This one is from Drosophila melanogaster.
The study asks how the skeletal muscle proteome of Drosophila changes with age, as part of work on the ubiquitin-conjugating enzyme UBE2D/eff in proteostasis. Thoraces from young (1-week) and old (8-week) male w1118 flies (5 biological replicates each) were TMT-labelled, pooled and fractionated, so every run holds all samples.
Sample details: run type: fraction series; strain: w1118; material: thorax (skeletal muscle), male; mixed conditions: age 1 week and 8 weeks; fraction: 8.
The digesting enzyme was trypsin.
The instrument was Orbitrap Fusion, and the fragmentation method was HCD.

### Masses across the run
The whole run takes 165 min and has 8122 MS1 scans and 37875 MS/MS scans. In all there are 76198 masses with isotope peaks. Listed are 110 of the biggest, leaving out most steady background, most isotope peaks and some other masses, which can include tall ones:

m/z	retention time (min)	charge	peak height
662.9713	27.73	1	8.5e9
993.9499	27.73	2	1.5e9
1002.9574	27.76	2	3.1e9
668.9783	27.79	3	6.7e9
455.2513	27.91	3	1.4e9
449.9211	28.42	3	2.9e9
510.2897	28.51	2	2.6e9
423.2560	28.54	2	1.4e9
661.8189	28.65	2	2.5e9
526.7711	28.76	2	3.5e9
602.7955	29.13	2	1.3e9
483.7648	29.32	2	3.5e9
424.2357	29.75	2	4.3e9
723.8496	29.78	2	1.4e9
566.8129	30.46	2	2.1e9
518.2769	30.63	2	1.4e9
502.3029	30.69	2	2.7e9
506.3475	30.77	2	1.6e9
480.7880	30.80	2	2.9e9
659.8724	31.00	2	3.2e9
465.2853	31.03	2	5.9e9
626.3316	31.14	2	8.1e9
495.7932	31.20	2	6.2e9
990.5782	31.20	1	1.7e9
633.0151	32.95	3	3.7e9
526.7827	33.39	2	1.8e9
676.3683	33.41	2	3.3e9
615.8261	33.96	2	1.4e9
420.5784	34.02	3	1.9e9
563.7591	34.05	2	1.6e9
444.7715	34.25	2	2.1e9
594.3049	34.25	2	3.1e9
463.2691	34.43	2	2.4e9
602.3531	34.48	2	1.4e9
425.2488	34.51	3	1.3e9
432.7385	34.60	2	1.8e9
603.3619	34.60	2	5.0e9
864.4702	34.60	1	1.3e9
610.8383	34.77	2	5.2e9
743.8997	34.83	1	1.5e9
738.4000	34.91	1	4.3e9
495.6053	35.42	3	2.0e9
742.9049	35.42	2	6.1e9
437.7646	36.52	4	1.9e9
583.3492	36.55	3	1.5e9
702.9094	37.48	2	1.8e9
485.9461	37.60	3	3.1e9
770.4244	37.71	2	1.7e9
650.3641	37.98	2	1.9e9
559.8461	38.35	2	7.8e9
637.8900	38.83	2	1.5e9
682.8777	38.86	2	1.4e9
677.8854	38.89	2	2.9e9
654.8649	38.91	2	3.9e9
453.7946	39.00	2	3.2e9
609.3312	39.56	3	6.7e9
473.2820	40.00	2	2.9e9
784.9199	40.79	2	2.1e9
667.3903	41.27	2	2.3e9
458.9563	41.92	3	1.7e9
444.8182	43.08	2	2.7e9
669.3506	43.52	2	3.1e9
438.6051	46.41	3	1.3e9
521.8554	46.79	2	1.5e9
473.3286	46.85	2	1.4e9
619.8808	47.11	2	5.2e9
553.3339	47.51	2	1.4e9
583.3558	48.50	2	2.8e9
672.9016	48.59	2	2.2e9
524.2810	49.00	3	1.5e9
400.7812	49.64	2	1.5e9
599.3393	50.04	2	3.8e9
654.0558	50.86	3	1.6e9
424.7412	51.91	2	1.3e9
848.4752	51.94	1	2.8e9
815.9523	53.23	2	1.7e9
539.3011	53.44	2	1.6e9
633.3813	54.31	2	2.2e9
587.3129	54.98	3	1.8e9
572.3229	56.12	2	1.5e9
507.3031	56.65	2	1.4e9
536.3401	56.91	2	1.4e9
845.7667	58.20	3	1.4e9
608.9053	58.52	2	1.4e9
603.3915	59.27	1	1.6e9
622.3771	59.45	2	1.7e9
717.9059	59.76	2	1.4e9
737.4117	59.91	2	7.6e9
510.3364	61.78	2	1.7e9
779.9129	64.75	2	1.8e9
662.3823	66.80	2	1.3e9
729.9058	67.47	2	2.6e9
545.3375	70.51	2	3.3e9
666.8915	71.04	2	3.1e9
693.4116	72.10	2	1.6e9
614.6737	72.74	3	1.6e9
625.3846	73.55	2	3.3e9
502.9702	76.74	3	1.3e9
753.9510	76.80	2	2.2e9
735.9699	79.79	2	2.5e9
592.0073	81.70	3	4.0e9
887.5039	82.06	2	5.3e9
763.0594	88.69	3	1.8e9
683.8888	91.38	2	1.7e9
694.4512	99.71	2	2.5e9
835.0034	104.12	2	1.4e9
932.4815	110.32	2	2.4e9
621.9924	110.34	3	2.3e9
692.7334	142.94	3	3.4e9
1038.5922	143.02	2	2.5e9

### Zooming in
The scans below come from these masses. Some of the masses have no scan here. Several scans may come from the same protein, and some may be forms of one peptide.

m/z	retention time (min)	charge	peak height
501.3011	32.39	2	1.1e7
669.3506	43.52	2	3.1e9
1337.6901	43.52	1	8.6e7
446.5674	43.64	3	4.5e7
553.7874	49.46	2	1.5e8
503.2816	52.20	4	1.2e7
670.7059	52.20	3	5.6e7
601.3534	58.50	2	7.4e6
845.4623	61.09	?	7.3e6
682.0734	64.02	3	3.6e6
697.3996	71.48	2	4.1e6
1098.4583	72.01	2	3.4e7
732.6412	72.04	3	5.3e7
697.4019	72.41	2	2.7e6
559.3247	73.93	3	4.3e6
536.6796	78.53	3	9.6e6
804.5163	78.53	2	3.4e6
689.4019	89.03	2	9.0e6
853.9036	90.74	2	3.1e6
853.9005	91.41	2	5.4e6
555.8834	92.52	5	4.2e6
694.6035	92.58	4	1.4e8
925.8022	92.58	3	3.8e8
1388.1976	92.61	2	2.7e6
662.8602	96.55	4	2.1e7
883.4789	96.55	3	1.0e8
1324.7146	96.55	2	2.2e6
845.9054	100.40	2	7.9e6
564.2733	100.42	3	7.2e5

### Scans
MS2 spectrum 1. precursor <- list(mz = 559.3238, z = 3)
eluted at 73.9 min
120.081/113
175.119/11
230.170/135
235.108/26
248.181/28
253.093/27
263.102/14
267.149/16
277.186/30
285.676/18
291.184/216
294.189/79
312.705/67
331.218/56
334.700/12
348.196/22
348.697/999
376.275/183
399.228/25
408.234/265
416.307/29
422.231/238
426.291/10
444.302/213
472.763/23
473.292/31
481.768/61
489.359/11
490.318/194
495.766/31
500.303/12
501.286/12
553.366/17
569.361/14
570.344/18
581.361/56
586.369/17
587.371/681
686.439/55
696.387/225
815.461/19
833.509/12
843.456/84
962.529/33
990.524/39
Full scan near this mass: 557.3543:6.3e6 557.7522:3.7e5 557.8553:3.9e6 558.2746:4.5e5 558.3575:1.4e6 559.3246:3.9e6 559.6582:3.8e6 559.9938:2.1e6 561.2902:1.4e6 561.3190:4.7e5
Candidate peptides:
1) [TMT6plex]-TIHDFFVPNK[TMT6plex], very strong
From: RNA polymerase II-associated protein 3 (spag, Q86PC1)
Fragment matches: [(120.081, "immonium F"), (230.170, "intact tag"), (235.108, "DF-CO internal"), (253.093, "HD internal"), (263.102, "DF internal"), (285.676, "y(3)-NH3++"), (291.184, "b(3)++"), (294.189, "y(3)++"), (331.218, "b(1)"), (348.697, "b(4)++"), (376.275, "y(1)"), (416.307, "a(2)"), (422.231, "b(5)++"), (426.291, "b(2)-H2O"), (444.302, "b(2)"), (473.292, "y(2)-NH3"), (490.318, "y(2)"), (495.766, "b(6)++"), (553.366, "a(3)"), (569.361, "y(3)-H2O"), (570.344, "y(3)-NH3"), (581.361, "b(3)"), (587.371, "y(3)"), (686.439, "y(4)"), (696.387, "b(4)"), (815.461, "a(5)"), (833.509, "y(5)"), (843.456, "b(5)"), (962.529, "a(6)"), (990.524, "b(6)")]

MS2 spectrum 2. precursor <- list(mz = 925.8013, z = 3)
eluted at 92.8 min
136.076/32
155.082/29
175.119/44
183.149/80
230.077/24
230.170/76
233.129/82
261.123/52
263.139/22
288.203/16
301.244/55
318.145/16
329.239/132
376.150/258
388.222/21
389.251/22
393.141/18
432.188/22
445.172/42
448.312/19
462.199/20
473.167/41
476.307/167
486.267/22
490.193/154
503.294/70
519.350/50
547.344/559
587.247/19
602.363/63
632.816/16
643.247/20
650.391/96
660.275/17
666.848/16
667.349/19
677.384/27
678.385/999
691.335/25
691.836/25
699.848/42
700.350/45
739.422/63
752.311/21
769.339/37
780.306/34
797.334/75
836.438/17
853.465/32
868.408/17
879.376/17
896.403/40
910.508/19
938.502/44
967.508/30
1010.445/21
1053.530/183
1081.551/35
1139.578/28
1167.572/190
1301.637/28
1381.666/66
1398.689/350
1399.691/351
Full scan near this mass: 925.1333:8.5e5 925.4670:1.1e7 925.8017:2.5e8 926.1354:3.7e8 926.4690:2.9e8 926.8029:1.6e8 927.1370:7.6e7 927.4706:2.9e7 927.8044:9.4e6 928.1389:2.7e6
Candidate peptides:
1) [TMT6plex]-VFAMPYDNPIPGYNNNHVNTLR, very strong
From: Glycogen phosphorylase (Glyp, Q9XTL9)
Fragment matches: [(136.076, "immonium Y"), (155.082, "PG internal"), (175.119, "y(1)"), (230.077, "DN internal"), (230.170, "intact tag"), (233.129, "PY-CO internal"), (261.123, "PY internal"), (288.203, "y(2)"), (301.244, "a(1)"), (318.145, "PGY internal"), (329.239, "b(1)"), (376.150, "PYD internal"), (389.251, "y(3)"), (393.141, "YDN internal"), (432.188, "PGYN internal"), (448.312, "a(2)"), (476.307, "b(2)"), (486.267, "y(4)-NH3"), (490.193, "PYDN internal"), (503.294, "y(4)"), (519.350, "a(3)"), (547.344, "b(3)"), (587.247, "PYDNP internal"), (602.363, "y(5)"), (650.391, "a(4)"), (660.275, "PGYNNN internal"), (678.385, "b(4)"), (691.335, "y(12)-NH3++"), (691.836, "y(12)-NH3++ isotope"), (699.848, "y(12)++"), (700.350, "y(12)++ isotope"), (739.422, "y(6)"), (836.438, "y(7)-NH3"), (853.465, "y(7)"), (910.508, "a(6)"), (938.502, "b(6)"), (967.508, "y(8)"), (1053.530, "b(7)"), (1081.551, "y(9)"), (1139.578, "a(8)"), (1167.572, "b(8)"), (1301.637, "y(11)"), (1381.666, "y(12)-NH3"), (1398.689, "y(12)"), (1399.691, "y(12) isotope")]

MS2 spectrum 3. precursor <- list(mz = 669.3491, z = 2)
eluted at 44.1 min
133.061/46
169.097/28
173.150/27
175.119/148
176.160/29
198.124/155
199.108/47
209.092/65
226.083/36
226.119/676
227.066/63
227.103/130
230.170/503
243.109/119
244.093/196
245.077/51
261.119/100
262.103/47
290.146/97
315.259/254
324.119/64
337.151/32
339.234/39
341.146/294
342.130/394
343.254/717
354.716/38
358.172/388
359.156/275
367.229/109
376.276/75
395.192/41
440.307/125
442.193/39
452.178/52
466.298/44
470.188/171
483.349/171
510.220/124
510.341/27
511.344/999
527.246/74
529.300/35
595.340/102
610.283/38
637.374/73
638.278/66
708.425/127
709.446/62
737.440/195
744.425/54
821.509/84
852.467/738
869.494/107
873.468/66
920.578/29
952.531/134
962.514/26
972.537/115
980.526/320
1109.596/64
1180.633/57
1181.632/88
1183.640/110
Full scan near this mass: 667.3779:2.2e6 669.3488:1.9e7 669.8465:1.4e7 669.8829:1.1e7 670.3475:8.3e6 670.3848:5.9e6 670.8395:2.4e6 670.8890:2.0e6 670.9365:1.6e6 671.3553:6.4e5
Candidate peptides:
1) [TMT6plex]-LPAPEDQPQN, very strong
From: Glycogen phosphorylase (Glyp, Q9XTL9)
Fragment matches: [(133.061, "y(1)"), (169.097, "PA internal"), (198.124, "QP-CO internal"), (199.108, "PE-CO internal"), (209.092, "PE-H2O internal"), (226.119, "QP internal"), (227.066, "ED-H2O internal"), (227.103, "PE internal"), (230.170, "intact tag"), (243.109, "y(2)-H2O"), (244.093, "y(2)-NH3"), (245.077, "ED internal"), (261.119, "y(2)"), (315.259, "a(1)"), (324.119, "PED-H2O internal"), (341.146, "y(3)-NH3"), (342.130, "PED internal"), (343.254, "b(1)"), (358.172, "y(3)"), (395.192, "PAPE internal"), (440.307, "b(2)"), (470.188, "PEDQ internal"), (483.349, "a(3)"), (510.220, "PAPED internal"), (511.344, "b(3)"), (638.278, "PAPEDQ internal"), (709.446, "a(5)"), (737.440, "b(5)"), (852.467, "b(6)"), (952.531, "a(7)"), (962.514, "b(7)-H2O"), (980.526, "b(7)")]

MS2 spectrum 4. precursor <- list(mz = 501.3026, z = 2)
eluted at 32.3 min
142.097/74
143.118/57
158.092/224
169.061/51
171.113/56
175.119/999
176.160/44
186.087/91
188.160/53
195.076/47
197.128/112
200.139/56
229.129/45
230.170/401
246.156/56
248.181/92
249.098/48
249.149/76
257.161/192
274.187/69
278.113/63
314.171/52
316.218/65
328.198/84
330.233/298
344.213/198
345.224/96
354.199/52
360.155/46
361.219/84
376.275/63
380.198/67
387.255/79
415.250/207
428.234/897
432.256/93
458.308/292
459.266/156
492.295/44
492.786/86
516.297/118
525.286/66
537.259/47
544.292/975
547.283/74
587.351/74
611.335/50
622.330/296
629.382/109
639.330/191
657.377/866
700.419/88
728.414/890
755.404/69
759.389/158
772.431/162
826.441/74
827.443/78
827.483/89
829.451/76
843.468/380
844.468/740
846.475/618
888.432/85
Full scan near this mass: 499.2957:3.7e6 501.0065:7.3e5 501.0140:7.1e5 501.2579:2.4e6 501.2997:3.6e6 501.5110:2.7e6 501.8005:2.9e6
Candidate peptides:
1) [TMT6plex]-NAELAVR, strong
From: RE08455p (CG4752, Q8MS45)
Fragment matches: [(143.118, "AV-CO internal"), (158.092, "y(1)-NH3"), (171.113, "AV internal"), (175.119, "y(1)"), (230.170, "intact tag"), (257.161, "y(2)-NH3"), (274.187, "y(2)"), (314.171, "AEL internal"), (316.218, "a(1)"), (328.198, "y(3)-NH3"), (344.213, "b(1)"), (345.224, "y(3)"), (387.255, "a(2)"), (415.250, "b(2)"), (458.308, "y(4)"), (492.295, "p-H2O++"), (492.786, "p-NH3++"), (516.297, "a(3)"), (544.292, "b(3)"), (587.351, "y(5)"), (629.382, "a(4)"), (657.377, "b(4)"), (700.419, "a(5)"), (728.414, "b(5)"), (827.483, "b(6)")]

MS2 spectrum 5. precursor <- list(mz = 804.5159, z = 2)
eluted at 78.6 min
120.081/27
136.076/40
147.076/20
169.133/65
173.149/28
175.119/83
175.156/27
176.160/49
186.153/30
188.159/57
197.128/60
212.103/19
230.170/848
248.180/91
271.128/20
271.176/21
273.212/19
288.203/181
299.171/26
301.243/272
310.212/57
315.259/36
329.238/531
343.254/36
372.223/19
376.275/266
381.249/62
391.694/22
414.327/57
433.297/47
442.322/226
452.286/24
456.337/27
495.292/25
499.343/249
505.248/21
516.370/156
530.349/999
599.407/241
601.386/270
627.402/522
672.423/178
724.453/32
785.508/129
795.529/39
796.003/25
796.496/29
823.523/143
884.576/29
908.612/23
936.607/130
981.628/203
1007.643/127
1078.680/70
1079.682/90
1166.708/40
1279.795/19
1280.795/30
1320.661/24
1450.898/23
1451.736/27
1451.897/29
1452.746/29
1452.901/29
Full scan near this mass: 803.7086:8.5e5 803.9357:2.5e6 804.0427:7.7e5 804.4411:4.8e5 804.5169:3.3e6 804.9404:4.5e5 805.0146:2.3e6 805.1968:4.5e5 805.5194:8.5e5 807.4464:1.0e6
Candidate peptides:
1) [TMT6plex]-VIGQPVLAAPGK[TMT6plex], very strong
From: Uncharacterized protein CG1161 (CG1161, Q9VNA4)
Fragment matches: [(169.133, "PV-CO internal"), (197.128, "PV internal"), (230.170, "intact tag"), (299.171, "IGQ internal"), (301.243, "a(1)"), (310.212, "PVL internal"), (329.238, "b(1)"), (376.275, "y(1)"), (381.249, "PVLA internal"), (414.327, "a(2)"), (433.297, "y(2)"), (442.322, "b(2)"), (452.286, "PVLAA internal"), (499.343, "b(3)"), (530.349, "y(3)"), (599.407, "a(4)"), (601.386, "y(4)"), (627.402, "b(4)"), (672.423, "y(5)"), (724.453, "b(5)"), (785.508, "y(6)"), (795.529, "a(6)"), (796.003, "p-NH3++"), (823.523, "b(6)"), (884.576, "y(7)"), (908.612, "a(7)"), (936.607, "b(7)"), (981.628, "y(8)"), (1007.643, "b(8)"), (1078.680, "b(9)"), (1079.682, "b(9) isotope"), (1166.708, "y(10)"), (1279.795, "y(11)"), (1280.795, "y(11) isotope")]

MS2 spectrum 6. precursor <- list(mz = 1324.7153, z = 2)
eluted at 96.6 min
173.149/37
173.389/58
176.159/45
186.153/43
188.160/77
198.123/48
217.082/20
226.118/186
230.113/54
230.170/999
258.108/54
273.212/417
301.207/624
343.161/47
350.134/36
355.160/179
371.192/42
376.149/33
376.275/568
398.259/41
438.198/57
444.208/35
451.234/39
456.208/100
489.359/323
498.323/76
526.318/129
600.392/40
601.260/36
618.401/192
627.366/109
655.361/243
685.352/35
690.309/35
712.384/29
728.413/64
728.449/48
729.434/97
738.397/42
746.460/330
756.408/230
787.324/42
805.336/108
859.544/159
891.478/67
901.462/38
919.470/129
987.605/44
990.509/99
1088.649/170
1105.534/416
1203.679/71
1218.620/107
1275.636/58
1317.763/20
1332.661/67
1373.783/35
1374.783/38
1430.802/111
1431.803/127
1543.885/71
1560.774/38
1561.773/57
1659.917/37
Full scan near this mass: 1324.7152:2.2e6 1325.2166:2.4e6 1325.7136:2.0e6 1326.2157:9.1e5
Candidate peptides:
1) [TMT6plex]-APQETYADIGGLDTQIQEIK[TMT6plex], very strong
From: 26S proteasome regulatory subunit 4 (Rpt2, P48601)
Fragment matches: [(198.123, "PQ-CO internal"), (217.082, "DT internal"), (226.118, "PQ internal"), (230.113, "TQ internal"), (230.170, "intact tag"), (258.108, "QE internal"), (273.212, "a(1)"), (301.207, "b(1)"), (343.161, "DIGG internal"), (350.134, "YAD internal"), (355.160, "PQE internal"), (371.192, "IQE internal"), (376.275, "y(1)"), (398.259, "b(2)"), (456.208, "PQET internal"), (489.359, "y(2)"), (498.323, "a(3)"), (526.318, "b(3)"), (600.392, "y(3)-H2O"), (618.401, "y(3)"), (627.366, "a(4)"), (655.361, "b(4)"), (690.309, "PQETYA internal"), (728.413, "a(5)"), (728.449, "y(4)-H2O"), (729.434, "y(4)-NH3"), (738.397, "b(5)-H2O"), (746.460, "y(4)"), (756.408, "b(5)"), (859.544, "y(5)"), (891.478, "a(6)"), (901.462, "b(6)-H2O"), (919.470, "b(6)"), (987.605, "y(6)"), (990.509, "b(7)"), (1088.649, "y(7)"), (1105.534, "b(8)"), (1203.679, "y(8)"), (1218.620, "b(9)"), (1275.636, "b(10)"), (1332.661, "b(11)"), (1373.783, "y(10)"), (1374.783, "y(10) isotope"), (1430.802, "y(11)"), (1431.803, "y(11) isotope"), (1543.885, "y(12)"), (1560.774, "b(13)"), (1561.773, "b(13) isotope")]

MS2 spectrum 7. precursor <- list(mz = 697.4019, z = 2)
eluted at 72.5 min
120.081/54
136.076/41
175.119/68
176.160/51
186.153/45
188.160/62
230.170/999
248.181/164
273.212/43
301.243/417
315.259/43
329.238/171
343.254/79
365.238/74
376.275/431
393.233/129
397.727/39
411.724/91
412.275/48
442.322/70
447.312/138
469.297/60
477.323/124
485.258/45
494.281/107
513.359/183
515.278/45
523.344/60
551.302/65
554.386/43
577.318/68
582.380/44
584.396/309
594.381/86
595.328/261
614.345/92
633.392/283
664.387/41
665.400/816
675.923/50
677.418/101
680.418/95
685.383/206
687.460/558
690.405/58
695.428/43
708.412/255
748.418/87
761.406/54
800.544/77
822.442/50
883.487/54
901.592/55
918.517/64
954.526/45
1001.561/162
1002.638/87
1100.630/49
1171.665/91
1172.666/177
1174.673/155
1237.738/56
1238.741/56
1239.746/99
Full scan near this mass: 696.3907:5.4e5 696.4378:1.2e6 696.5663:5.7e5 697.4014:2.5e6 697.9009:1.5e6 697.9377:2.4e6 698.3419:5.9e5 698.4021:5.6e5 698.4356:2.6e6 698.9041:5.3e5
Candidate peptides:
1) [TMT6plex]-VM[Oxidation]GIDWAK[TMT6plex], very strong
From: Actin-related protein 2/3 complex subunit (Arpc1, O97182)
Fragment matches: [(230.170, "intact tag"), (301.243, "a(1)"), (329.238, "b(1)"), (376.275, "y(1)"), (412.275, "b(2)-CH4SO"), (447.312, "y(2)"), (469.297, "b(3)-CH4SO"), (582.380, "b(4)-CH4SO"), (633.392, "y(3)"), (665.400, "p-CH4SO++"), (748.418, "y(4)"), (761.406, "b(5)"), (883.487, "b(6)-CH4SO"), (918.517, "y(6)"), (954.526, "b(7)-CH4SO"), (1001.561, "y(7)-CH4SO")]
Further peaks fit a co-eluting peptide: [TMT6plex]-NNGVAHFLEHM[Oxidation]AFK[TMT6plex], charge 3, m/z 697.04; its peaks: b(3) 515.278, y(2) 523.344, y(3) 594.381, b(4) 614.345, b(5) 685.383, b(6) 822.442

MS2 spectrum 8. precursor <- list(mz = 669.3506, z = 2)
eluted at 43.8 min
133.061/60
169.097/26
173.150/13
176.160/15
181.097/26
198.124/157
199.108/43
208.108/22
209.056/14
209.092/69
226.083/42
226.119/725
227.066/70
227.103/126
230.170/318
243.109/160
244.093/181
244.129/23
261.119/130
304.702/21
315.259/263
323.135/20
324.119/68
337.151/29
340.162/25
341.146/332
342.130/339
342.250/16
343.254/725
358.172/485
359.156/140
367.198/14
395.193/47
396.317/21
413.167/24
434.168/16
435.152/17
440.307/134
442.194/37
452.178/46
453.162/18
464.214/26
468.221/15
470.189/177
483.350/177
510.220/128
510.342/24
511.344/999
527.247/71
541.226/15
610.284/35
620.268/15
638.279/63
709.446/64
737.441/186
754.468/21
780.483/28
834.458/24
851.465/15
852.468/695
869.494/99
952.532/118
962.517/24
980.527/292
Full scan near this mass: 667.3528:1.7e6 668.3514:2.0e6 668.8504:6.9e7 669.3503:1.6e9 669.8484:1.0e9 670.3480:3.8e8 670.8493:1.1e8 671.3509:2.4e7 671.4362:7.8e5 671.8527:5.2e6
Same precursor as scan 3 and at about the same time. The peaks in common include scan 3's b(2), b(3), b(5), b(6), b(7), y(1), y(2) and y(3).
Candidate peptides:
1) [TMT6plex]-LPAPEDQPQN, very strong
From: Glycogen phosphorylase (Glyp, Q9XTL9)
Fragment matches: [(133.061, "y(1)"), (169.097, "PA internal"), (198.124, "QP-CO internal"), (199.108, "PE-CO internal"), (209.092, "PE-H2O internal"), (226.119, "QP internal"), (227.103, "PE internal"), (230.170, "intact tag"), (243.109, "y(2)-H2O"), (244.093, "y(2)-NH3"), (261.119, "y(2)"), (315.259, "a(1)"), (324.119, "PED-H2O internal"), (340.162, "y(3)-H2O"), (341.146, "y(3)-NH3"), (342.130, "PED internal"), (343.254, "b(1)"), (358.172, "y(3)"), (395.193, "PAPE internal"), (413.167, "APED internal"), (440.307, "b(2)"), (468.221, "y(4)-H2O"), (470.189, "PEDQ internal"), (483.350, "a(3)"), (510.220, "PAPED internal"), (511.344, "b(3)"), (638.279, "PAPEDQ internal"), (709.446, "a(5)"), (737.441, "b(5)"), (834.458, "b(6)-H2O"), (852.468, "b(6)"), (952.532, "a(7)"), (962.517, "b(7)-H2O"), (980.527, "b(7)")]

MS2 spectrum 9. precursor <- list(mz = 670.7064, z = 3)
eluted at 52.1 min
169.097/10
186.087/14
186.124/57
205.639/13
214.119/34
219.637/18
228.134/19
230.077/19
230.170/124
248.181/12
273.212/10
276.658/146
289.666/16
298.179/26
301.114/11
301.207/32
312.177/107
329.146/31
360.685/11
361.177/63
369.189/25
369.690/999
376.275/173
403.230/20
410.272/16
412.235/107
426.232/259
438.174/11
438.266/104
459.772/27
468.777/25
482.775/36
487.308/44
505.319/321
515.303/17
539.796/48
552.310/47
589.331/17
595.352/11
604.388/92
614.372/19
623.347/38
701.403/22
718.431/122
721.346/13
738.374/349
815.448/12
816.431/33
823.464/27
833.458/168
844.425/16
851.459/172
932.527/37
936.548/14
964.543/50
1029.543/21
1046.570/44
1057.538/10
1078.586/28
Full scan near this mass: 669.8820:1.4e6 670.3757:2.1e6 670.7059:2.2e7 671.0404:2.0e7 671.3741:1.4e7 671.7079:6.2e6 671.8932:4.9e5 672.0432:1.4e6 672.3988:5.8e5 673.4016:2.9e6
Candidate peptides:
1) [TMT6plex]-AHNADLINVDNVEK[TMT6plex], very strong
From: Contactin (Cont, Q9VN14)
Fragment matches: [(186.087, "NA internal"), (186.124, "NV-CO internal"), (214.119, "NV internal"), (219.637, "b(2)++"), (228.134, "IN internal"), (230.077, "DN internal"), (230.170, "intact tag"), (273.212, "a(1)"), (276.658, "b(3)++"), (301.114, "NAD internal"), (301.207, "b(1)"), (312.177, "b(4)++"), (329.146, "NVD internal"), (360.685, "b(5)-H2O++"), (361.177, "b(5)-NH3++"), (369.690, "b(5)++"), (376.275, "y(1)"), (410.272, "a(2)"), (426.232, "b(6)++"), (438.174, "HNAD internal"), (438.266, "b(2)"), (482.775, "b(7)++"), (487.308, "y(2)-H2O"), (505.319, "y(2)"), (539.796, "b(8)++"), (552.310, "b(3)"), (589.331, "b(9)++"), (595.352, "a(4)"), (604.388, "y(3)"), (623.347, "b(4)"), (701.403, "y(4)-NH3"), (718.431, "y(4)"), (721.346, "b(5)-NH3"), (738.374, "b(5)"), (815.448, "y(5)-H2O"), (816.431, "y(5)-NH3"), (823.464, "a(6)"), (833.458, "y(5)"), (851.459, "b(6)"), (932.527, "y(6)"), (936.548, "a(7)"), (964.543, "b(7)"), (1029.543, "y(7)-NH3"), (1046.570, "y(7)"), (1078.586, "b(8)")]

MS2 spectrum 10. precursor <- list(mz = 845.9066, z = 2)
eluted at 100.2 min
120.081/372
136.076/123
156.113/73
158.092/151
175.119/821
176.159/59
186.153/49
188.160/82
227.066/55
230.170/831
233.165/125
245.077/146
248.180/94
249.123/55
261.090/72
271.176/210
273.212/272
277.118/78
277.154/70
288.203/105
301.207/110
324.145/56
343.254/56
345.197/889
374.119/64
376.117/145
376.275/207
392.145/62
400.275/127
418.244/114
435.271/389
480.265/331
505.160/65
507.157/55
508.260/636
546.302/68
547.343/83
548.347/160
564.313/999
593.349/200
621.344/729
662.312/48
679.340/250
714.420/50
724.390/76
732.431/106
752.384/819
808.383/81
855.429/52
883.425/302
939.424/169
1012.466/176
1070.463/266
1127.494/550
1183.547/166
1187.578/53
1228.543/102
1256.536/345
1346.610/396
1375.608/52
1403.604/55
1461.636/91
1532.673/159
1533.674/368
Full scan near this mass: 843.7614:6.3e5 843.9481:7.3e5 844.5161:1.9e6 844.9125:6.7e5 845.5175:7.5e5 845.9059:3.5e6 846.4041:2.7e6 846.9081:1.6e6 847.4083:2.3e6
Candidate peptides:
1) [TMT6plex]-DYLMMEDEFIR, very strong
From: 26S proteasome regulatory subunit 4 (Rpt2, P48601)
Fragment matches: [(120.081, "immonium F"), (136.076, "immonium Y"), (158.092, "y(1)-NH3"), (175.119, "y(1)"), (227.066, "ED-H2O internal"), (230.170, "intact tag"), (245.077, "ED internal"), (249.123, "EF-CO internal"), (261.090, "ME internal"), (271.176, "y(2)-NH3"), (277.118, "EF internal"), (277.154, "YL internal"), (288.203, "y(2)"), (345.197, "b(1)"), (374.119, "EDE internal"), (376.117, "MED internal"), (392.145, "DEF internal"), (418.244, "y(3)-NH3"), (435.271, "y(3)"), (480.265, "a(2)"), (505.160, "MEDE internal"), (507.157, "MMED internal"), (508.260, "b(2)"), (546.302, "y(4)-H2O"), (564.313, "y(4)"), (593.349, "a(3)"), (621.344, "b(3)"), (662.312, "y(5)-NH3"), (679.340, "y(5)"), (724.390, "a(4)"), (752.384, "b(4)"), (808.383, "y(6)"), (855.429, "a(5)"), (883.425, "b(5)"), (939.424, "y(7)"), (1012.466, "b(6)"), (1070.463, "y(8)"), (1127.494, "b(7)"), (1183.547, "y(9)"), (1228.543, "a(8)"), (1256.536, "b(8)"), (1346.610, "y(10)"), (1375.608, "a(9)"), (1403.604, "b(9)")]

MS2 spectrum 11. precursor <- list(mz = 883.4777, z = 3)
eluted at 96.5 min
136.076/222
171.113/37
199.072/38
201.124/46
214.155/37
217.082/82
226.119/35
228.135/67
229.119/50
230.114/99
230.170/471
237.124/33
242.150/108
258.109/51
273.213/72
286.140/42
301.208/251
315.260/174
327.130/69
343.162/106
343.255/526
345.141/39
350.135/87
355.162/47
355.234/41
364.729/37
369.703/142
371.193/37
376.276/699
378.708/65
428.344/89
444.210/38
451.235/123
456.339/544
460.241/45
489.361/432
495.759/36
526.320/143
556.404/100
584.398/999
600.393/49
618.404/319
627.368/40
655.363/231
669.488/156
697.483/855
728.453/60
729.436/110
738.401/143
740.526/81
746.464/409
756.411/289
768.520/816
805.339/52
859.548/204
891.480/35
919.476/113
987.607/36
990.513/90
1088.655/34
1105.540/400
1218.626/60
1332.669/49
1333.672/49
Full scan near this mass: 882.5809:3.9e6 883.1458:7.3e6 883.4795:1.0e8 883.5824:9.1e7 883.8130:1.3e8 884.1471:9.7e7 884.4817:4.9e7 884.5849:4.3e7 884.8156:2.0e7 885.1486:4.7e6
The same neutral mass as scan 6, in a different charge state and at about the same time. Shared peaks include that scan's b(11), y(1), y(2), y(3), y(4), y(5), y(6) and y(7).
Candidate peptides:
1) [TMT6plex]-APQETYADIGGLDTQIQEIK[TMT6plex], very strong
From: 26S proteasome regulatory subunit 4 (Rpt2, P48601)
Fragment matches: [(136.076, "immonium Y"), (171.113, "IG internal"), (199.072, "DT-H2O internal"), (201.124, "DI-CO internal"), (214.155, "QI-CO internal"), (217.082, "DT internal"), (226.119, "PQ internal"), (228.135, "IGG internal"), (229.119, "DI internal"), (230.114, "TQ internal"), (230.170, "intact tag"), (242.150, "QI internal"), (258.109, "QE internal"), (273.213, "a(1)"), (286.140, "DIG internal"), (301.208, "b(1)"), (327.130, "DTQ-H2O internal"), (343.162, "DIGG internal"), (345.141, "DTQ internal"), (350.135, "YAD internal"), (355.162, "PQE internal"), (364.729, "y(4)-H2O++"), (371.193, "IQE internal"), (376.276, "y(1)"), (489.361, "y(2)"), (526.320, "b(3)"), (600.393, "y(3)-H2O"), (618.404, "y(3)"), (627.368, "a(4)"), (655.363, "b(4)"), (728.453, "y(4)-H2O"), (729.436, "y(4)-NH3"), (738.401, "b(5)-H2O"), (746.464, "y(4)"), (756.411, "b(5)"), (859.548, "y(5)"), (891.480, "a(6)"), (919.476, "b(6)"), (987.607, "y(6)"), (990.513, "b(7)"), (1088.655, "y(7)"), (1105.540, "b(8)"), (1218.626, "b(9)"), (1332.669, "b(11)"), (1333.672, "b(11) isotope")]

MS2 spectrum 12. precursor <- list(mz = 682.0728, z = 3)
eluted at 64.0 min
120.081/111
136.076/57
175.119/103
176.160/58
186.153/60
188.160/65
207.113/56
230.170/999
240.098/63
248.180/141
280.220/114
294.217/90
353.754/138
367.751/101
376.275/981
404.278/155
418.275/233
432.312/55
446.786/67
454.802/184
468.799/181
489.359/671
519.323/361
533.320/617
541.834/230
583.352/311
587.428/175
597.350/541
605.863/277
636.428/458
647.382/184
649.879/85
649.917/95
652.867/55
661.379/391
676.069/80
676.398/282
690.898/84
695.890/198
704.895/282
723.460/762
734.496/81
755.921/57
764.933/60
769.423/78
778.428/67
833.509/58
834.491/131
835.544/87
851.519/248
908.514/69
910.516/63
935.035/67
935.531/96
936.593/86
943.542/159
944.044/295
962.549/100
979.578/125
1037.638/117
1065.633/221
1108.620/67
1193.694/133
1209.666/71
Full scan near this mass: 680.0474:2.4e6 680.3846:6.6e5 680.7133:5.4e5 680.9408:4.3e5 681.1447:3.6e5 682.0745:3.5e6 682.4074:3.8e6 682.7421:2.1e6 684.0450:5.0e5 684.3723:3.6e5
Candidate peptides:
1) [TMT6plex]-K[TMT6plex]FTTEQQSFLK[TMT6plex], very strong
From: Dolichyl-P-Man:Man5GlcNAc2-PP-dolichol alpha-1,3-mannosyltransferase l(2)not2 (l(2)not2, P82149) (or a close relative)
Fragment matches: [(120.081, "immonium F"), (230.170, "intact tag"), (294.217, "b(1)++"), (367.751, "b(2)++"), (376.275, "y(1)"), (418.275, "b(3)++"), (468.799, "b(4)++"), (489.359, "y(2)"), (533.320, "b(5)++"), (587.428, "b(1)"), (597.350, "b(6)++"), (636.428, "y(3)"), (652.867, "b(7)-NH3++"), (661.379, "b(7)++"), (676.069, "p-H2O+++"), (676.398, "p-NH3+++"), (695.890, "b(8)-H2O++"), (704.895, "b(8)++"), (723.460, "y(4)"), (734.496, "b(2)"), (769.423, "b(9)-H2O++"), (778.428, "b(9)++"), (833.509, "y(5)-H2O"), (834.491, "y(5)-NH3"), (835.544, "b(3)"), (851.519, "y(5)"), (936.593, "b(4)"), (962.549, "y(6)-NH3"), (979.578, "y(6)"), (1037.638, "a(5)"), (1065.633, "b(5)"), (1108.620, "y(7)"), (1193.694, "b(6)"), (1209.666, "y(8)")]

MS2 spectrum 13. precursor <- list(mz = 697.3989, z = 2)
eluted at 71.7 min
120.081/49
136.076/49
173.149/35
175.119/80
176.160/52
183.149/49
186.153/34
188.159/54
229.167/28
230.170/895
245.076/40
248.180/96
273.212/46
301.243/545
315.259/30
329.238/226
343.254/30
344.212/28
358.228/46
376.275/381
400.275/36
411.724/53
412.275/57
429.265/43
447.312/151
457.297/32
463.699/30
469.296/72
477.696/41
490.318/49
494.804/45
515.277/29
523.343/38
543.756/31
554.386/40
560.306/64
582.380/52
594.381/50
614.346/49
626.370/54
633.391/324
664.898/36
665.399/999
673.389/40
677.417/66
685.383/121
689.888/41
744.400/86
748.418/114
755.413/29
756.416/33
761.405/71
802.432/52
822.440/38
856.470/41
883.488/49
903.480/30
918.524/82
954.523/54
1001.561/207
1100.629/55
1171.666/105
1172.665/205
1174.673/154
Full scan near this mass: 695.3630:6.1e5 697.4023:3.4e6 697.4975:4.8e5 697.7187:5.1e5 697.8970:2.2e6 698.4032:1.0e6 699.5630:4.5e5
The same precursor as scan 7. The peaks in common include scan 7's b(1), b(5), y(1), y(2), y(3), y(4) and y(6).
Candidate peptides:
1) [TMT6plex]-VM[Oxidation]GIDWAK[TMT6plex], very strong
From: Actin-related protein 2/3 complex subunit (Arpc1, O97182)
Fragment matches: [(230.170, "intact tag"), (301.243, "a(1)"), (329.238, "b(1)"), (376.275, "y(1)"), (412.275, "b(2)-CH4SO"), (447.312, "y(2)"), (469.296, "b(3)-CH4SO"), (582.380, "b(4)-CH4SO"), (633.391, "y(3)"), (665.399, "p-CH4SO++"), (748.418, "y(4)"), (761.405, "b(5)"), (883.488, "b(6)-CH4SO"), (918.524, "y(6)"), (954.523, "b(7)-CH4SO"), (1001.561, "y(7)-CH4SO")]

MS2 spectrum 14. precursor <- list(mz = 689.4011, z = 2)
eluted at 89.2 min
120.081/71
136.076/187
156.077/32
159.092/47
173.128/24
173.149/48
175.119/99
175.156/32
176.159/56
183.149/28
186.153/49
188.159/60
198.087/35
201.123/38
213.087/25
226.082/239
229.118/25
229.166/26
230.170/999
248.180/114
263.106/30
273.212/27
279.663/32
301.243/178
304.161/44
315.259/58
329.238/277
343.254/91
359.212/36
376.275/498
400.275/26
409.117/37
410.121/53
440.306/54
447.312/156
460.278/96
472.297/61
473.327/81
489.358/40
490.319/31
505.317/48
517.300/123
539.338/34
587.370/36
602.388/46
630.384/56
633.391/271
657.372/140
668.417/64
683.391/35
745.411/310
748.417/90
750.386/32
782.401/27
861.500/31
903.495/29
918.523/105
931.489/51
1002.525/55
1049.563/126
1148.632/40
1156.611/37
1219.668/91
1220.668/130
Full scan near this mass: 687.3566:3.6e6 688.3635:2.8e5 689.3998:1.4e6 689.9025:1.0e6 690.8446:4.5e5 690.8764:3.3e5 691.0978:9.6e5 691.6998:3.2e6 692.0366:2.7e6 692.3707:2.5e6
Compared with scan 13, this peptide measures about 16.00 Da lighter. Shared peaks include that scan's b(1), y(1), y(2), y(3), y(4) and y(6). Moved by the same mass: scan 13's b(5) to 745.411.
Candidate peptides:
1) [TMT6plex]-VMGIDWAK[TMT6plex], very strong
From: Actin-related protein 2/3 complex subunit (Arpc1, O97182)
Fragment matches: [(159.092, "immonium W"), (201.123, "ID-CO internal"), (229.118, "ID internal"), (230.170, "intact tag"), (301.243, "a(1)"), (329.238, "b(1)"), (376.275, "y(1)"), (447.312, "y(2)"), (460.278, "b(2)"), (517.300, "b(3)"), (602.388, "a(4)"), (630.384, "b(4)"), (633.391, "y(3)"), (745.411, "b(5)"), (748.417, "y(4)"), (861.500, "y(5)"), (903.495, "a(6)"), (918.523, "y(6)"), (931.489, "b(6)"), (1002.525, "b(7)"), (1049.563, "y(7)")]

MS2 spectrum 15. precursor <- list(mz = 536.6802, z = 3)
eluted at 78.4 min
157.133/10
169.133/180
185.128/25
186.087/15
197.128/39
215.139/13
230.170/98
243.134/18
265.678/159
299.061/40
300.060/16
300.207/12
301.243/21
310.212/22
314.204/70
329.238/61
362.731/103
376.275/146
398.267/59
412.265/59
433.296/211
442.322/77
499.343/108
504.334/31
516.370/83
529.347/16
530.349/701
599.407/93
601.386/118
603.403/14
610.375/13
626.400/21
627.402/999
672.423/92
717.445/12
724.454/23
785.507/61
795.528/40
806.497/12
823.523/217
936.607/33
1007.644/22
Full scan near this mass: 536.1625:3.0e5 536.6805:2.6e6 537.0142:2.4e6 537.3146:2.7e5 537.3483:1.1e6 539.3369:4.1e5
The same neutral mass as scan 5, in a different charge state and at about the same time. Recurring here: scan 5's b(7), b(8), y(1), y(2), y(3), y(4), y(5) and y(6).
Candidate peptides:
1) [TMT6plex]-VIGQPVLAAPGK[TMT6plex], very strong
From: Uncharacterized protein CG1161 (CG1161, Q9VNA4)
Fragment matches: [(157.133, "LA-CO internal"), (169.133, "PV-CO internal"), (185.128, "LA internal"), (186.087, "GQ internal"), (197.128, "PV internal"), (230.170, "intact tag"), (265.678, "y(3)++"), (301.243, "a(1)"), (310.212, "PVL internal"), (329.238, "b(1)"), (376.275, "y(1)"), (433.296, "y(2)"), (442.322, "b(2)"), (499.343, "b(3)"), (530.349, "y(3)"), (599.407, "a(4)"), (601.386, "y(4)"), (610.375, "b(4)-NH3"), (627.402, "b(4)"), (672.423, "y(5)"), (724.454, "b(5)"), (785.507, "y(6)"), (795.528, "a(6)"), (806.497, "b(6)-NH3"), (823.523, "b(6)"), (936.607, "b(7)"), (1007.644, "b(8)")]

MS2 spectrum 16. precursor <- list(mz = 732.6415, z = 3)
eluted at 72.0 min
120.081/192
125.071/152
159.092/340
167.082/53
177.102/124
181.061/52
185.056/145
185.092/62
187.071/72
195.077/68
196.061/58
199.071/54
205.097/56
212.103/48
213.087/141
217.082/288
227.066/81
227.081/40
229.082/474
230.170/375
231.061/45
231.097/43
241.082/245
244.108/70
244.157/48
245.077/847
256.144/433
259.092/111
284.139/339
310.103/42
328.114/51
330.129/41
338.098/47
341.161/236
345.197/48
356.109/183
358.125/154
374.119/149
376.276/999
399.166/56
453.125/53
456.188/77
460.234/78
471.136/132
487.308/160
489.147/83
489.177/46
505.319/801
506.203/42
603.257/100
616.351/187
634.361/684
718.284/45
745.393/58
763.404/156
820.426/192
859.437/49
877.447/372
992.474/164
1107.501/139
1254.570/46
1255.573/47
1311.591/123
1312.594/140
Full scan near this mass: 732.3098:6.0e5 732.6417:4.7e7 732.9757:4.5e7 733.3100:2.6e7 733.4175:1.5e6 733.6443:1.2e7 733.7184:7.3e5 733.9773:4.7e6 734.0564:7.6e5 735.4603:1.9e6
Candidate peptides:
1) [Acetyl]-ADEEDPWGFDDGGEEEK[TMT6plex], very strong
From: Flightin (fln, P35554)
Fragment matches: [(120.081, "immonium F"), (159.092, "immonium W"), (177.102, "GF-CO internal"), (185.092, "DP-CO internal"), (187.071, "GE internal"), (205.097, "GF internal"), (213.087, "DP internal"), (217.082, "DE-CO internal"), (227.066, "DE-H2O internal"), (229.082, "b(2)"), (230.170, "intact tag"), (231.061, "DD internal"), (231.097, "EE-CO internal"), (241.082, "EE-H2O internal"), (244.108, "WG internal"), (244.157, "y(2)-H2O++"), (245.077, "DE internal"), (256.144, "PW-CO internal"), (259.092, "EE internal"), (284.139, "PW internal"), (330.129, "a(3)"), (341.161, "PWG internal"), (356.109, "DEE-H2O internal"), (358.125, "b(3)"), (374.119, "DEE internal"), (376.276, "y(1)"), (399.166, "DPW internal"), (456.188, "DPWG internal"), (487.308, "y(2)-H2O"), (489.147, "DEED internal"), (505.319, "y(2)"), (506.203, "WGFD internal"), (603.257, "PWGFD internal"), (616.351, "y(3)-H2O"), (634.361, "y(3)"), (718.284, "PWGFDD internal"), (745.393, "y(4)-H2O"), (763.404, "y(4)"), (820.426, "y(5)"), (859.437, "y(6)-H2O"), (877.447, "y(6)"), (992.474, "y(7)"), (1107.501, "y(8)"), (1254.570, "y(9)"), (1255.573, "y(9) isotope"), (1311.591, "y(10)"), (1312.594, "y(10) isotope")]

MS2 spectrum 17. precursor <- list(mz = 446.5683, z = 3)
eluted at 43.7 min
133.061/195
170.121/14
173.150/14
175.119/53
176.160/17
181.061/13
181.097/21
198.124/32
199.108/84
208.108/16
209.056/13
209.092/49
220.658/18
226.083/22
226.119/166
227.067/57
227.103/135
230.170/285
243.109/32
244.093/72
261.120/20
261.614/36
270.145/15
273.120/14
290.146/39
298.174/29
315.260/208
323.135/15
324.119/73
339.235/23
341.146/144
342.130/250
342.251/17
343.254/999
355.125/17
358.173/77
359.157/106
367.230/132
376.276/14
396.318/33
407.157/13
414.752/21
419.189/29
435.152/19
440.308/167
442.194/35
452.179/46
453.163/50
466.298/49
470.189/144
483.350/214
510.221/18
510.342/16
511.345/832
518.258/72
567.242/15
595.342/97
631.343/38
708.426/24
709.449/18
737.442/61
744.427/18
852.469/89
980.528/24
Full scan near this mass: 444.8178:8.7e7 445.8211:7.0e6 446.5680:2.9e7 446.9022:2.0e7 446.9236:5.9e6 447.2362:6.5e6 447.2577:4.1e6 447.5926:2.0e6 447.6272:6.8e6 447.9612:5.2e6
Same neutral mass as scan 3, in a different charge state and at about the same time. The peaks in common include that scan's b(2), b(3), b(5), b(6), b(7), y(1), y(2) and y(3).
Candidate peptides:
1) [TMT6plex]-LPAPEDQPQN, very strong
From: Glycogen phosphorylase (Glyp, Q9XTL9)
Fragment matches: [(133.061, "y(1)"), (198.124, "QP-CO internal"), (199.108, "PE-CO internal"), (209.092, "PE-H2O internal"), (226.119, "QP internal"), (227.103, "PE internal"), (230.170, "intact tag"), (243.109, "y(2)-H2O"), (244.093, "y(2)-NH3"), (261.120, "y(2)"), (315.260, "a(1)"), (324.119, "PED-H2O internal"), (341.146, "y(3)-NH3"), (342.130, "PED internal"), (343.254, "b(1)"), (358.173, "y(3)"), (440.308, "b(2)"), (470.189, "PEDQ internal"), (483.350, "a(3)"), (510.221, "PAPED internal"), (511.345, "b(3)"), (567.242, "PEDQP internal"), (709.449, "a(5)"), (737.442, "b(5)"), (852.469, "b(6)"), (980.528, "b(7)")]
Further peaks fit a co-eluting peptide: [TMT6plex]-HVELIVEDR, charge 3, m/z 446.92; its peaks: y(1) 175.119, y(2) 290.146, y(3) 419.189, b(2) 466.298, y(4) 518.258, b(3) 595.342, y(5) 631.343, b(4) 708.426, y(6) 744.427

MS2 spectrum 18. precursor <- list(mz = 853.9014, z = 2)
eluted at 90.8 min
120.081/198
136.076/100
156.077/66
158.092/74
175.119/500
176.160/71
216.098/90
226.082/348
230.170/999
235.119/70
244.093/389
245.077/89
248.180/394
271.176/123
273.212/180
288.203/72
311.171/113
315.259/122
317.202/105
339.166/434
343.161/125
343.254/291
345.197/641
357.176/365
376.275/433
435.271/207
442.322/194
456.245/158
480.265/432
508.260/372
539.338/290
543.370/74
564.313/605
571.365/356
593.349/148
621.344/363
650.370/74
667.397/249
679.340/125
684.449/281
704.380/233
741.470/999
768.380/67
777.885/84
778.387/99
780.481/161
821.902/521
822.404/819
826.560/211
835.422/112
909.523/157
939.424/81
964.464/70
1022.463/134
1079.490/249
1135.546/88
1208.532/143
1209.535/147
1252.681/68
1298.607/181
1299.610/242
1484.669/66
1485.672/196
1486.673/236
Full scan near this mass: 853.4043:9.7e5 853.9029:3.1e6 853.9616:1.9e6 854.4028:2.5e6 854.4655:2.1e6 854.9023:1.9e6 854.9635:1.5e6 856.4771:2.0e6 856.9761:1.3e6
Against scan 10, the neutral mass is about 15.99 Da heavier. Recurring here: scan 10's b(2), b(3), y(1), y(2), y(3), y(4), y(5) and y(7). Shifted by that mass: that scan's b(4) to 768.380.
Candidate peptides:
1) [TMT6plex]-DYLM[Oxidation]MEDEFIR, very strong
From: 26S proteasome regulatory subunit 4 (Rpt2, P48601)
Fragment matches: [(120.081, "immonium F"), (136.076, "immonium Y"), (158.092, "y(1)-NH3"), (175.119, "y(1)"), (230.170, "intact tag"), (271.176, "y(2)-NH3"), (288.203, "y(2)"), (317.202, "a(1)"), (345.197, "b(1)"), (435.271, "y(3)"), (480.265, "a(2)"), (508.260, "b(2)"), (564.313, "y(4)"), (593.349, "a(3)"), (621.344, "b(3)"), (679.340, "y(5)"), (704.380, "b(4)-CH4SO"), (768.380, "b(4)"), (821.902, "p-CH4SO++"), (822.404, "p-CH4SO++ isotope"), (835.422, "b(5)-CH4SO"), (939.424, "y(7)"), (964.464, "b(6)-CH4SO"), (1022.463, "y(8)-CH4SO"), (1079.490, "b(7)-CH4SO"), (1135.546, "y(9)-CH4SO"), (1208.532, "b(8)-CH4SO"), (1209.535, "b(8)-CH4SO isotope"), (1298.607, "y(10)-CH4SO"), (1299.610, "y(10)-CH4SO isotope")]

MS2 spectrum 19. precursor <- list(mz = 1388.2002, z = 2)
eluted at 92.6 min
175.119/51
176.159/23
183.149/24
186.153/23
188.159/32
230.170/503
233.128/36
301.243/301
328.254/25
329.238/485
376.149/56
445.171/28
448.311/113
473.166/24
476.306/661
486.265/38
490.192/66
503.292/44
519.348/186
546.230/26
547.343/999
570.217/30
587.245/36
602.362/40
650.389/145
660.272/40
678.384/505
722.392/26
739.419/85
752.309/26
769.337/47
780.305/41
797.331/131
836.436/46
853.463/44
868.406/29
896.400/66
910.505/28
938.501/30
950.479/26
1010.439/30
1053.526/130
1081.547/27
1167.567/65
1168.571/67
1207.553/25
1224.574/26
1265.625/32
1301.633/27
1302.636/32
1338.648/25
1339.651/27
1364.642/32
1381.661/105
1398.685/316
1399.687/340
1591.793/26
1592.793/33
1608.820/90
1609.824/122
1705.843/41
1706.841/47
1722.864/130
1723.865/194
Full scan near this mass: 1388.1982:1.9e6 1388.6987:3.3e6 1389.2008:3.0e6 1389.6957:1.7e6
Same neutral mass as scan 2, in a different charge state and at about the same time. Shared peaks include that scan's y(1), y(4), y(5), y(6), y(7), y(9), y(11) and y(12).
Candidate peptides:
1) [TMT6plex]-VFAMPYDNPIPGYNNNHVNTLR, very strong
From: Glycogen phosphorylase (Glyp, Q9XTL9)
Fragment matches: [(175.119, "y(1)"), (230.170, "intact tag"), (301.243, "a(1)"), (329.238, "b(1)"), (376.149, "PYD internal"), (448.311, "a(2)"), (476.306, "b(2)"), (486.265, "y(4)-NH3"), (490.192, "PYDN internal"), (503.292, "y(4)"), (519.348, "a(3)"), (546.230, "PGYNN internal"), (547.343, "b(3)"), (587.245, "PYDNP internal"), (602.362, "y(5)"), (650.389, "a(4)"), (660.272, "PGYNNN internal"), (678.384, "b(4)"), (722.392, "y(6)-NH3"), (739.419, "y(6)"), (836.436, "y(7)-NH3"), (853.463, "y(7)"), (910.505, "a(6)"), (938.501, "b(6)"), (950.479, "y(8)-NH3"), (1053.526, "b(7)"), (1081.547, "y(9)"), (1167.567, "b(8)"), (1168.571, "b(8) isotope"), (1301.633, "y(11)"), (1302.636, "y(11) isotope"), (1381.661, "y(12)-NH3"), (1398.685, "y(12)"), (1399.687, "y(12) isotope"), (1591.793, "y(14)-NH3"), (1592.793, "y(14)-NH3 isotope"), (1608.820, "y(14)"), (1609.824, "y(14) isotope"), (1705.843, "y(15)-NH3"), (1706.841, "y(15)-NH3 isotope"), (1722.864, "y(15)"), (1723.865, "y(15) isotope")]

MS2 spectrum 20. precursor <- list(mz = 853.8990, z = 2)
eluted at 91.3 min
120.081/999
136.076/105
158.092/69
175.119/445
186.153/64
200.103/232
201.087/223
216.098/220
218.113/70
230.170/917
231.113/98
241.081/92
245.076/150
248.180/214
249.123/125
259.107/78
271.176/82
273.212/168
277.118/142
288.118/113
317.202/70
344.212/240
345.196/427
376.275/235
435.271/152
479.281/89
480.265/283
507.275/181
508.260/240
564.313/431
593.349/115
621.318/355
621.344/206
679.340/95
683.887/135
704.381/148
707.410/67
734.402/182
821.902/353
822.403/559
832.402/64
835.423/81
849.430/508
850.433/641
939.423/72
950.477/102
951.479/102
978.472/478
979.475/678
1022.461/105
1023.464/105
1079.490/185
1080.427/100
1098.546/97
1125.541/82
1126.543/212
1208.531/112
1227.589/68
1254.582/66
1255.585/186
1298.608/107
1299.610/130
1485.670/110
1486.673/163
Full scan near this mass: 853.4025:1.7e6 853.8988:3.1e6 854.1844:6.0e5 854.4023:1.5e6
Same precursor as scan 18. The peaks in common include scan 18's b(1), b(2), b(3), y(1), y(3), y(4), y(5) and y(7).
Candidate peptides:
1) [TMT6plex]-DYLM[Oxidation]MEDEFIR, strong
From: 26S proteasome regulatory subunit 4 (Rpt2, P48601)
Fragment matches: [(120.081, "immonium F"), (136.076, "immonium Y"), (158.092, "y(1)-NH3"), (175.119, "y(1)"), (230.170, "intact tag"), (271.176, "y(2)-NH3"), (317.202, "a(1)"), (345.196, "b(1)"), (435.271, "y(3)"), (480.265, "a(2)"), (508.260, "b(2)"), (564.313, "y(4)"), (593.349, "a(3)"), (621.344, "b(3)"), (679.340, "y(5)"), (704.381, "b(4)-CH4SO"), (821.902, "p-CH4SO++"), (822.403, "p-CH4SO++ isotope"), (835.423, "b(5)-CH4SO"), (939.423, "y(7)"), (1022.461, "y(8)-CH4SO"), (1023.464, "y(8)-CH4SO isotope"), (1079.490, "b(7)-CH4SO"), (1208.531, "b(8)-CH4SO"), (1298.608, "y(10)-CH4SO"), (1299.610, "y(10)-CH4SO isotope")]

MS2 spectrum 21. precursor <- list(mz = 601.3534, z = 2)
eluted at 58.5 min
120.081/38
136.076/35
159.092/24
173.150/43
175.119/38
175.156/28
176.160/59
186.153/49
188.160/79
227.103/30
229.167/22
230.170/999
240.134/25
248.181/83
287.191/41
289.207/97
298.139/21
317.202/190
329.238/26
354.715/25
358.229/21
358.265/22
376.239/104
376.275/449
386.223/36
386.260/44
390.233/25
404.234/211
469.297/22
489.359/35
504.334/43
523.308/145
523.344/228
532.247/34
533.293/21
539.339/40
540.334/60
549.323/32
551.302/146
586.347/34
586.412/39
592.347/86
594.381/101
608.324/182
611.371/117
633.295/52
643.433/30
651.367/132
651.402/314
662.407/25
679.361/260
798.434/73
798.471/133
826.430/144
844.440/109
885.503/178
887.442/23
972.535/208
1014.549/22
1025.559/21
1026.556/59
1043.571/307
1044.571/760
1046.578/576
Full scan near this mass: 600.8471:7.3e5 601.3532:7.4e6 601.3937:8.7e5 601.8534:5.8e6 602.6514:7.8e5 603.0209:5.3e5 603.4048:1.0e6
Candidate peptides:
1) [TMT6plex]-SSFGAFK[TMT6plex], very strong
From: ATP synthase subunit d, mitochondrial (ATPsynD, Q24251)
Fragment matches: [(120.081, "immonium F"), (230.170, "intact tag"), (289.207, "a(1)"), (317.202, "b(1)"), (358.265, "y(1)-H2O"), (376.239, "a(2)"), (376.275, "y(1)"), (386.223, "b(2)-H2O"), (404.234, "b(2)"), (523.308, "a(3)"), (523.344, "y(2)"), (533.293, "b(3)-H2O"), (551.302, "b(3)"), (592.347, "p-H2O++"), (594.381, "y(3)"), (608.324, "b(4)"), (651.367, "a(5)"), (651.402, "y(4)"), (679.361, "b(5)"), (798.434, "a(6)"), (798.471, "y(5)"), (826.430, "b(6)"), (885.503, "y(6)")]

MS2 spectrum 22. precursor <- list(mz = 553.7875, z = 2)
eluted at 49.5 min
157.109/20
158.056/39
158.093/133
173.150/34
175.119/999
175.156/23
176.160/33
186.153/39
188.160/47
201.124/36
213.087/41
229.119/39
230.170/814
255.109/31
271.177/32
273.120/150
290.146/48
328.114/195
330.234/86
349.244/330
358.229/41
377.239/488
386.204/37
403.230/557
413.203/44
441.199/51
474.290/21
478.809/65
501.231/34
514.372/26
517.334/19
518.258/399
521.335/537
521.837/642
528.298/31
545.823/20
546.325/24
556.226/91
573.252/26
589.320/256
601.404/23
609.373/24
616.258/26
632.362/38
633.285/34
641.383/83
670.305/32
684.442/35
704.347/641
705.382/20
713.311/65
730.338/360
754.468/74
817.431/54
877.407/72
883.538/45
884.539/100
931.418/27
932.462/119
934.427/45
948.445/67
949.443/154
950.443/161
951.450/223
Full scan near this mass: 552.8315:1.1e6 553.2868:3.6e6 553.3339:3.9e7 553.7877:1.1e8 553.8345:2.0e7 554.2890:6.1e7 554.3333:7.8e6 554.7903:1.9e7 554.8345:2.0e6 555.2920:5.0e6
Candidate peptides:
1) [TMT6plex]-FPDDLDR, very strong
From: Glycogen phosphorylase (Glyp, Q9XTL9)
Fragment matches: [(157.109, "y(1)-H2O"), (158.093, "y(1)-NH3"), (175.119, "y(1)"), (201.124, "DL-CO internal"), (213.087, "PD internal"), (229.119, "DL internal"), (230.170, "intact tag"), (273.120, "y(2)-NH3"), (290.146, "y(2)"), (328.114, "PDD internal"), (349.244, "a(1)"), (377.239, "b(1)"), (386.204, "y(3)-NH3"), (403.230, "y(3)"), (441.199, "PDDL internal"), (474.290, "b(2)"), (501.231, "y(4)-NH3"), (518.258, "y(4)"), (556.226, "PDDLD internal"), (589.320, "b(3)"), (616.258, "y(5)-NH3"), (633.285, "y(5)"), (704.347, "b(4)"), (713.311, "y(6)-NH3"), (730.338, "y(6)"), (817.431, "b(5)"), (932.462, "b(6)")]

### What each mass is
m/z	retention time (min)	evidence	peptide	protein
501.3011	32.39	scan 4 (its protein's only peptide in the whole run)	[TMT6plex]-NAELAVR	RE08455p (Q8MS45) (rests on one peptide)
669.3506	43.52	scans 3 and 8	[TMT6plex]-LPAPEDQPQN	Glyp
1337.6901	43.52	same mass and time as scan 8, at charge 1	[TMT6plex]-LPAPEDQPQN	Glyp
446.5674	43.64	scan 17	[TMT6plex]-LPAPEDQPQN	Glyp
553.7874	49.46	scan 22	[TMT6plex]-FPDDLDR	Glyp
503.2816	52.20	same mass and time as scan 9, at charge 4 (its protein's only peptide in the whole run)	[TMT6plex]-AHNADLINVDNVEK[TMT6plex]	Cont (rests on one peptide)
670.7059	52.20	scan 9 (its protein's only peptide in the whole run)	[TMT6plex]-AHNADLINVDNVEK[TMT6plex]	Cont (rests on one peptide)
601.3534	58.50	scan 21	[TMT6plex]-SSFGAFK[TMT6plex]	ATPsynD
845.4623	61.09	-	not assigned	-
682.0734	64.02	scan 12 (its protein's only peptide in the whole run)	[TMT6plex]-K[TMT6plex]FTTEQQSFLK[TMT6plex]	l(2)not2 (or a close relative) (rests on one peptide)
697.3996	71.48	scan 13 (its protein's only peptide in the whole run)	[TMT6plex]-VM[Oxidation]GIDWAK[TMT6plex]	Arpc1 (rests on one peptide)
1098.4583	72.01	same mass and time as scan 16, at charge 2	[Acetyl]-ADEEDPWGFDDGGEEEK[TMT6plex]	fln
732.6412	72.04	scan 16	[Acetyl]-ADEEDPWGFDDGGEEEK[TMT6plex]	fln
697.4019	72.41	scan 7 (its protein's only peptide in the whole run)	[TMT6plex]-VM[Oxidation]GIDWAK[TMT6plex]	Arpc1 (rests on one peptide)
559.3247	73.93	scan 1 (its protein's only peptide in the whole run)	[TMT6plex]-TIHDFFVPNK[TMT6plex]	spag (rests on one peptide)
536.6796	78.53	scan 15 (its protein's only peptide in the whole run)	[TMT6plex]-VIGQPVLAAPGK[TMT6plex]	CG1161 (rests on one peptide)
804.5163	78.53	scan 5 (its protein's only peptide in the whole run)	[TMT6plex]-VIGQPVLAAPGK[TMT6plex]	CG1161 (rests on one peptide)
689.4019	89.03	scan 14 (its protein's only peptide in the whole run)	[TMT6plex]-VMGIDWAK[TMT6plex]	Arpc1 (rests on one peptide)
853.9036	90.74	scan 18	[TMT6plex]-DYLM[Oxidation]MEDEFIR	Rpt2
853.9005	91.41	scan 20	[TMT6plex]-DYLM[Oxidation]MEDEFIR	Rpt2
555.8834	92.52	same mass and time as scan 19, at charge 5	[TMT6plex]-VFAMPYDNPIPGYNNNHVNTLR	Glyp
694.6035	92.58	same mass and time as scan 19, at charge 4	[TMT6plex]-VFAMPYDNPIPGYNNNHVNTLR	Glyp
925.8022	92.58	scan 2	[TMT6plex]-VFAMPYDNPIPGYNNNHVNTLR	Glyp
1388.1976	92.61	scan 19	[TMT6plex]-VFAMPYDNPIPGYNNNHVNTLR	Glyp
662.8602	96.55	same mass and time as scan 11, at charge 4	[TMT6plex]-APQETYADIGGLDTQIQEIK[TMT6plex]	Rpt2
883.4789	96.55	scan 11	[TMT6plex]-APQETYADIGGLDTQIQEIK[TMT6plex]	Rpt2
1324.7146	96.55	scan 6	[TMT6plex]-APQETYADIGGLDTQIQEIK[TMT6plex]	Rpt2
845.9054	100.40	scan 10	[TMT6plex]-DYLMMEDEFIR	Rpt2
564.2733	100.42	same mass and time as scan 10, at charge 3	[TMT6plex]-DYLMMEDEFIR	Rpt2

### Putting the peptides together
- Scans 2, 3, 8, 17, 19 and 22: 3 peptides of Glycogen phosphorylase (Glyp, Q9XTL9). These scans cover residues 222-243, 419-425 and 835-844 of its 844 residues.
- Scans 6, 10, 11, 18 and 20: 2 peptides of 26S proteasome regulatory subunit 4 (Rpt2, P48601). These scans cover residues 69-79 and 178-197 of its 439 residues.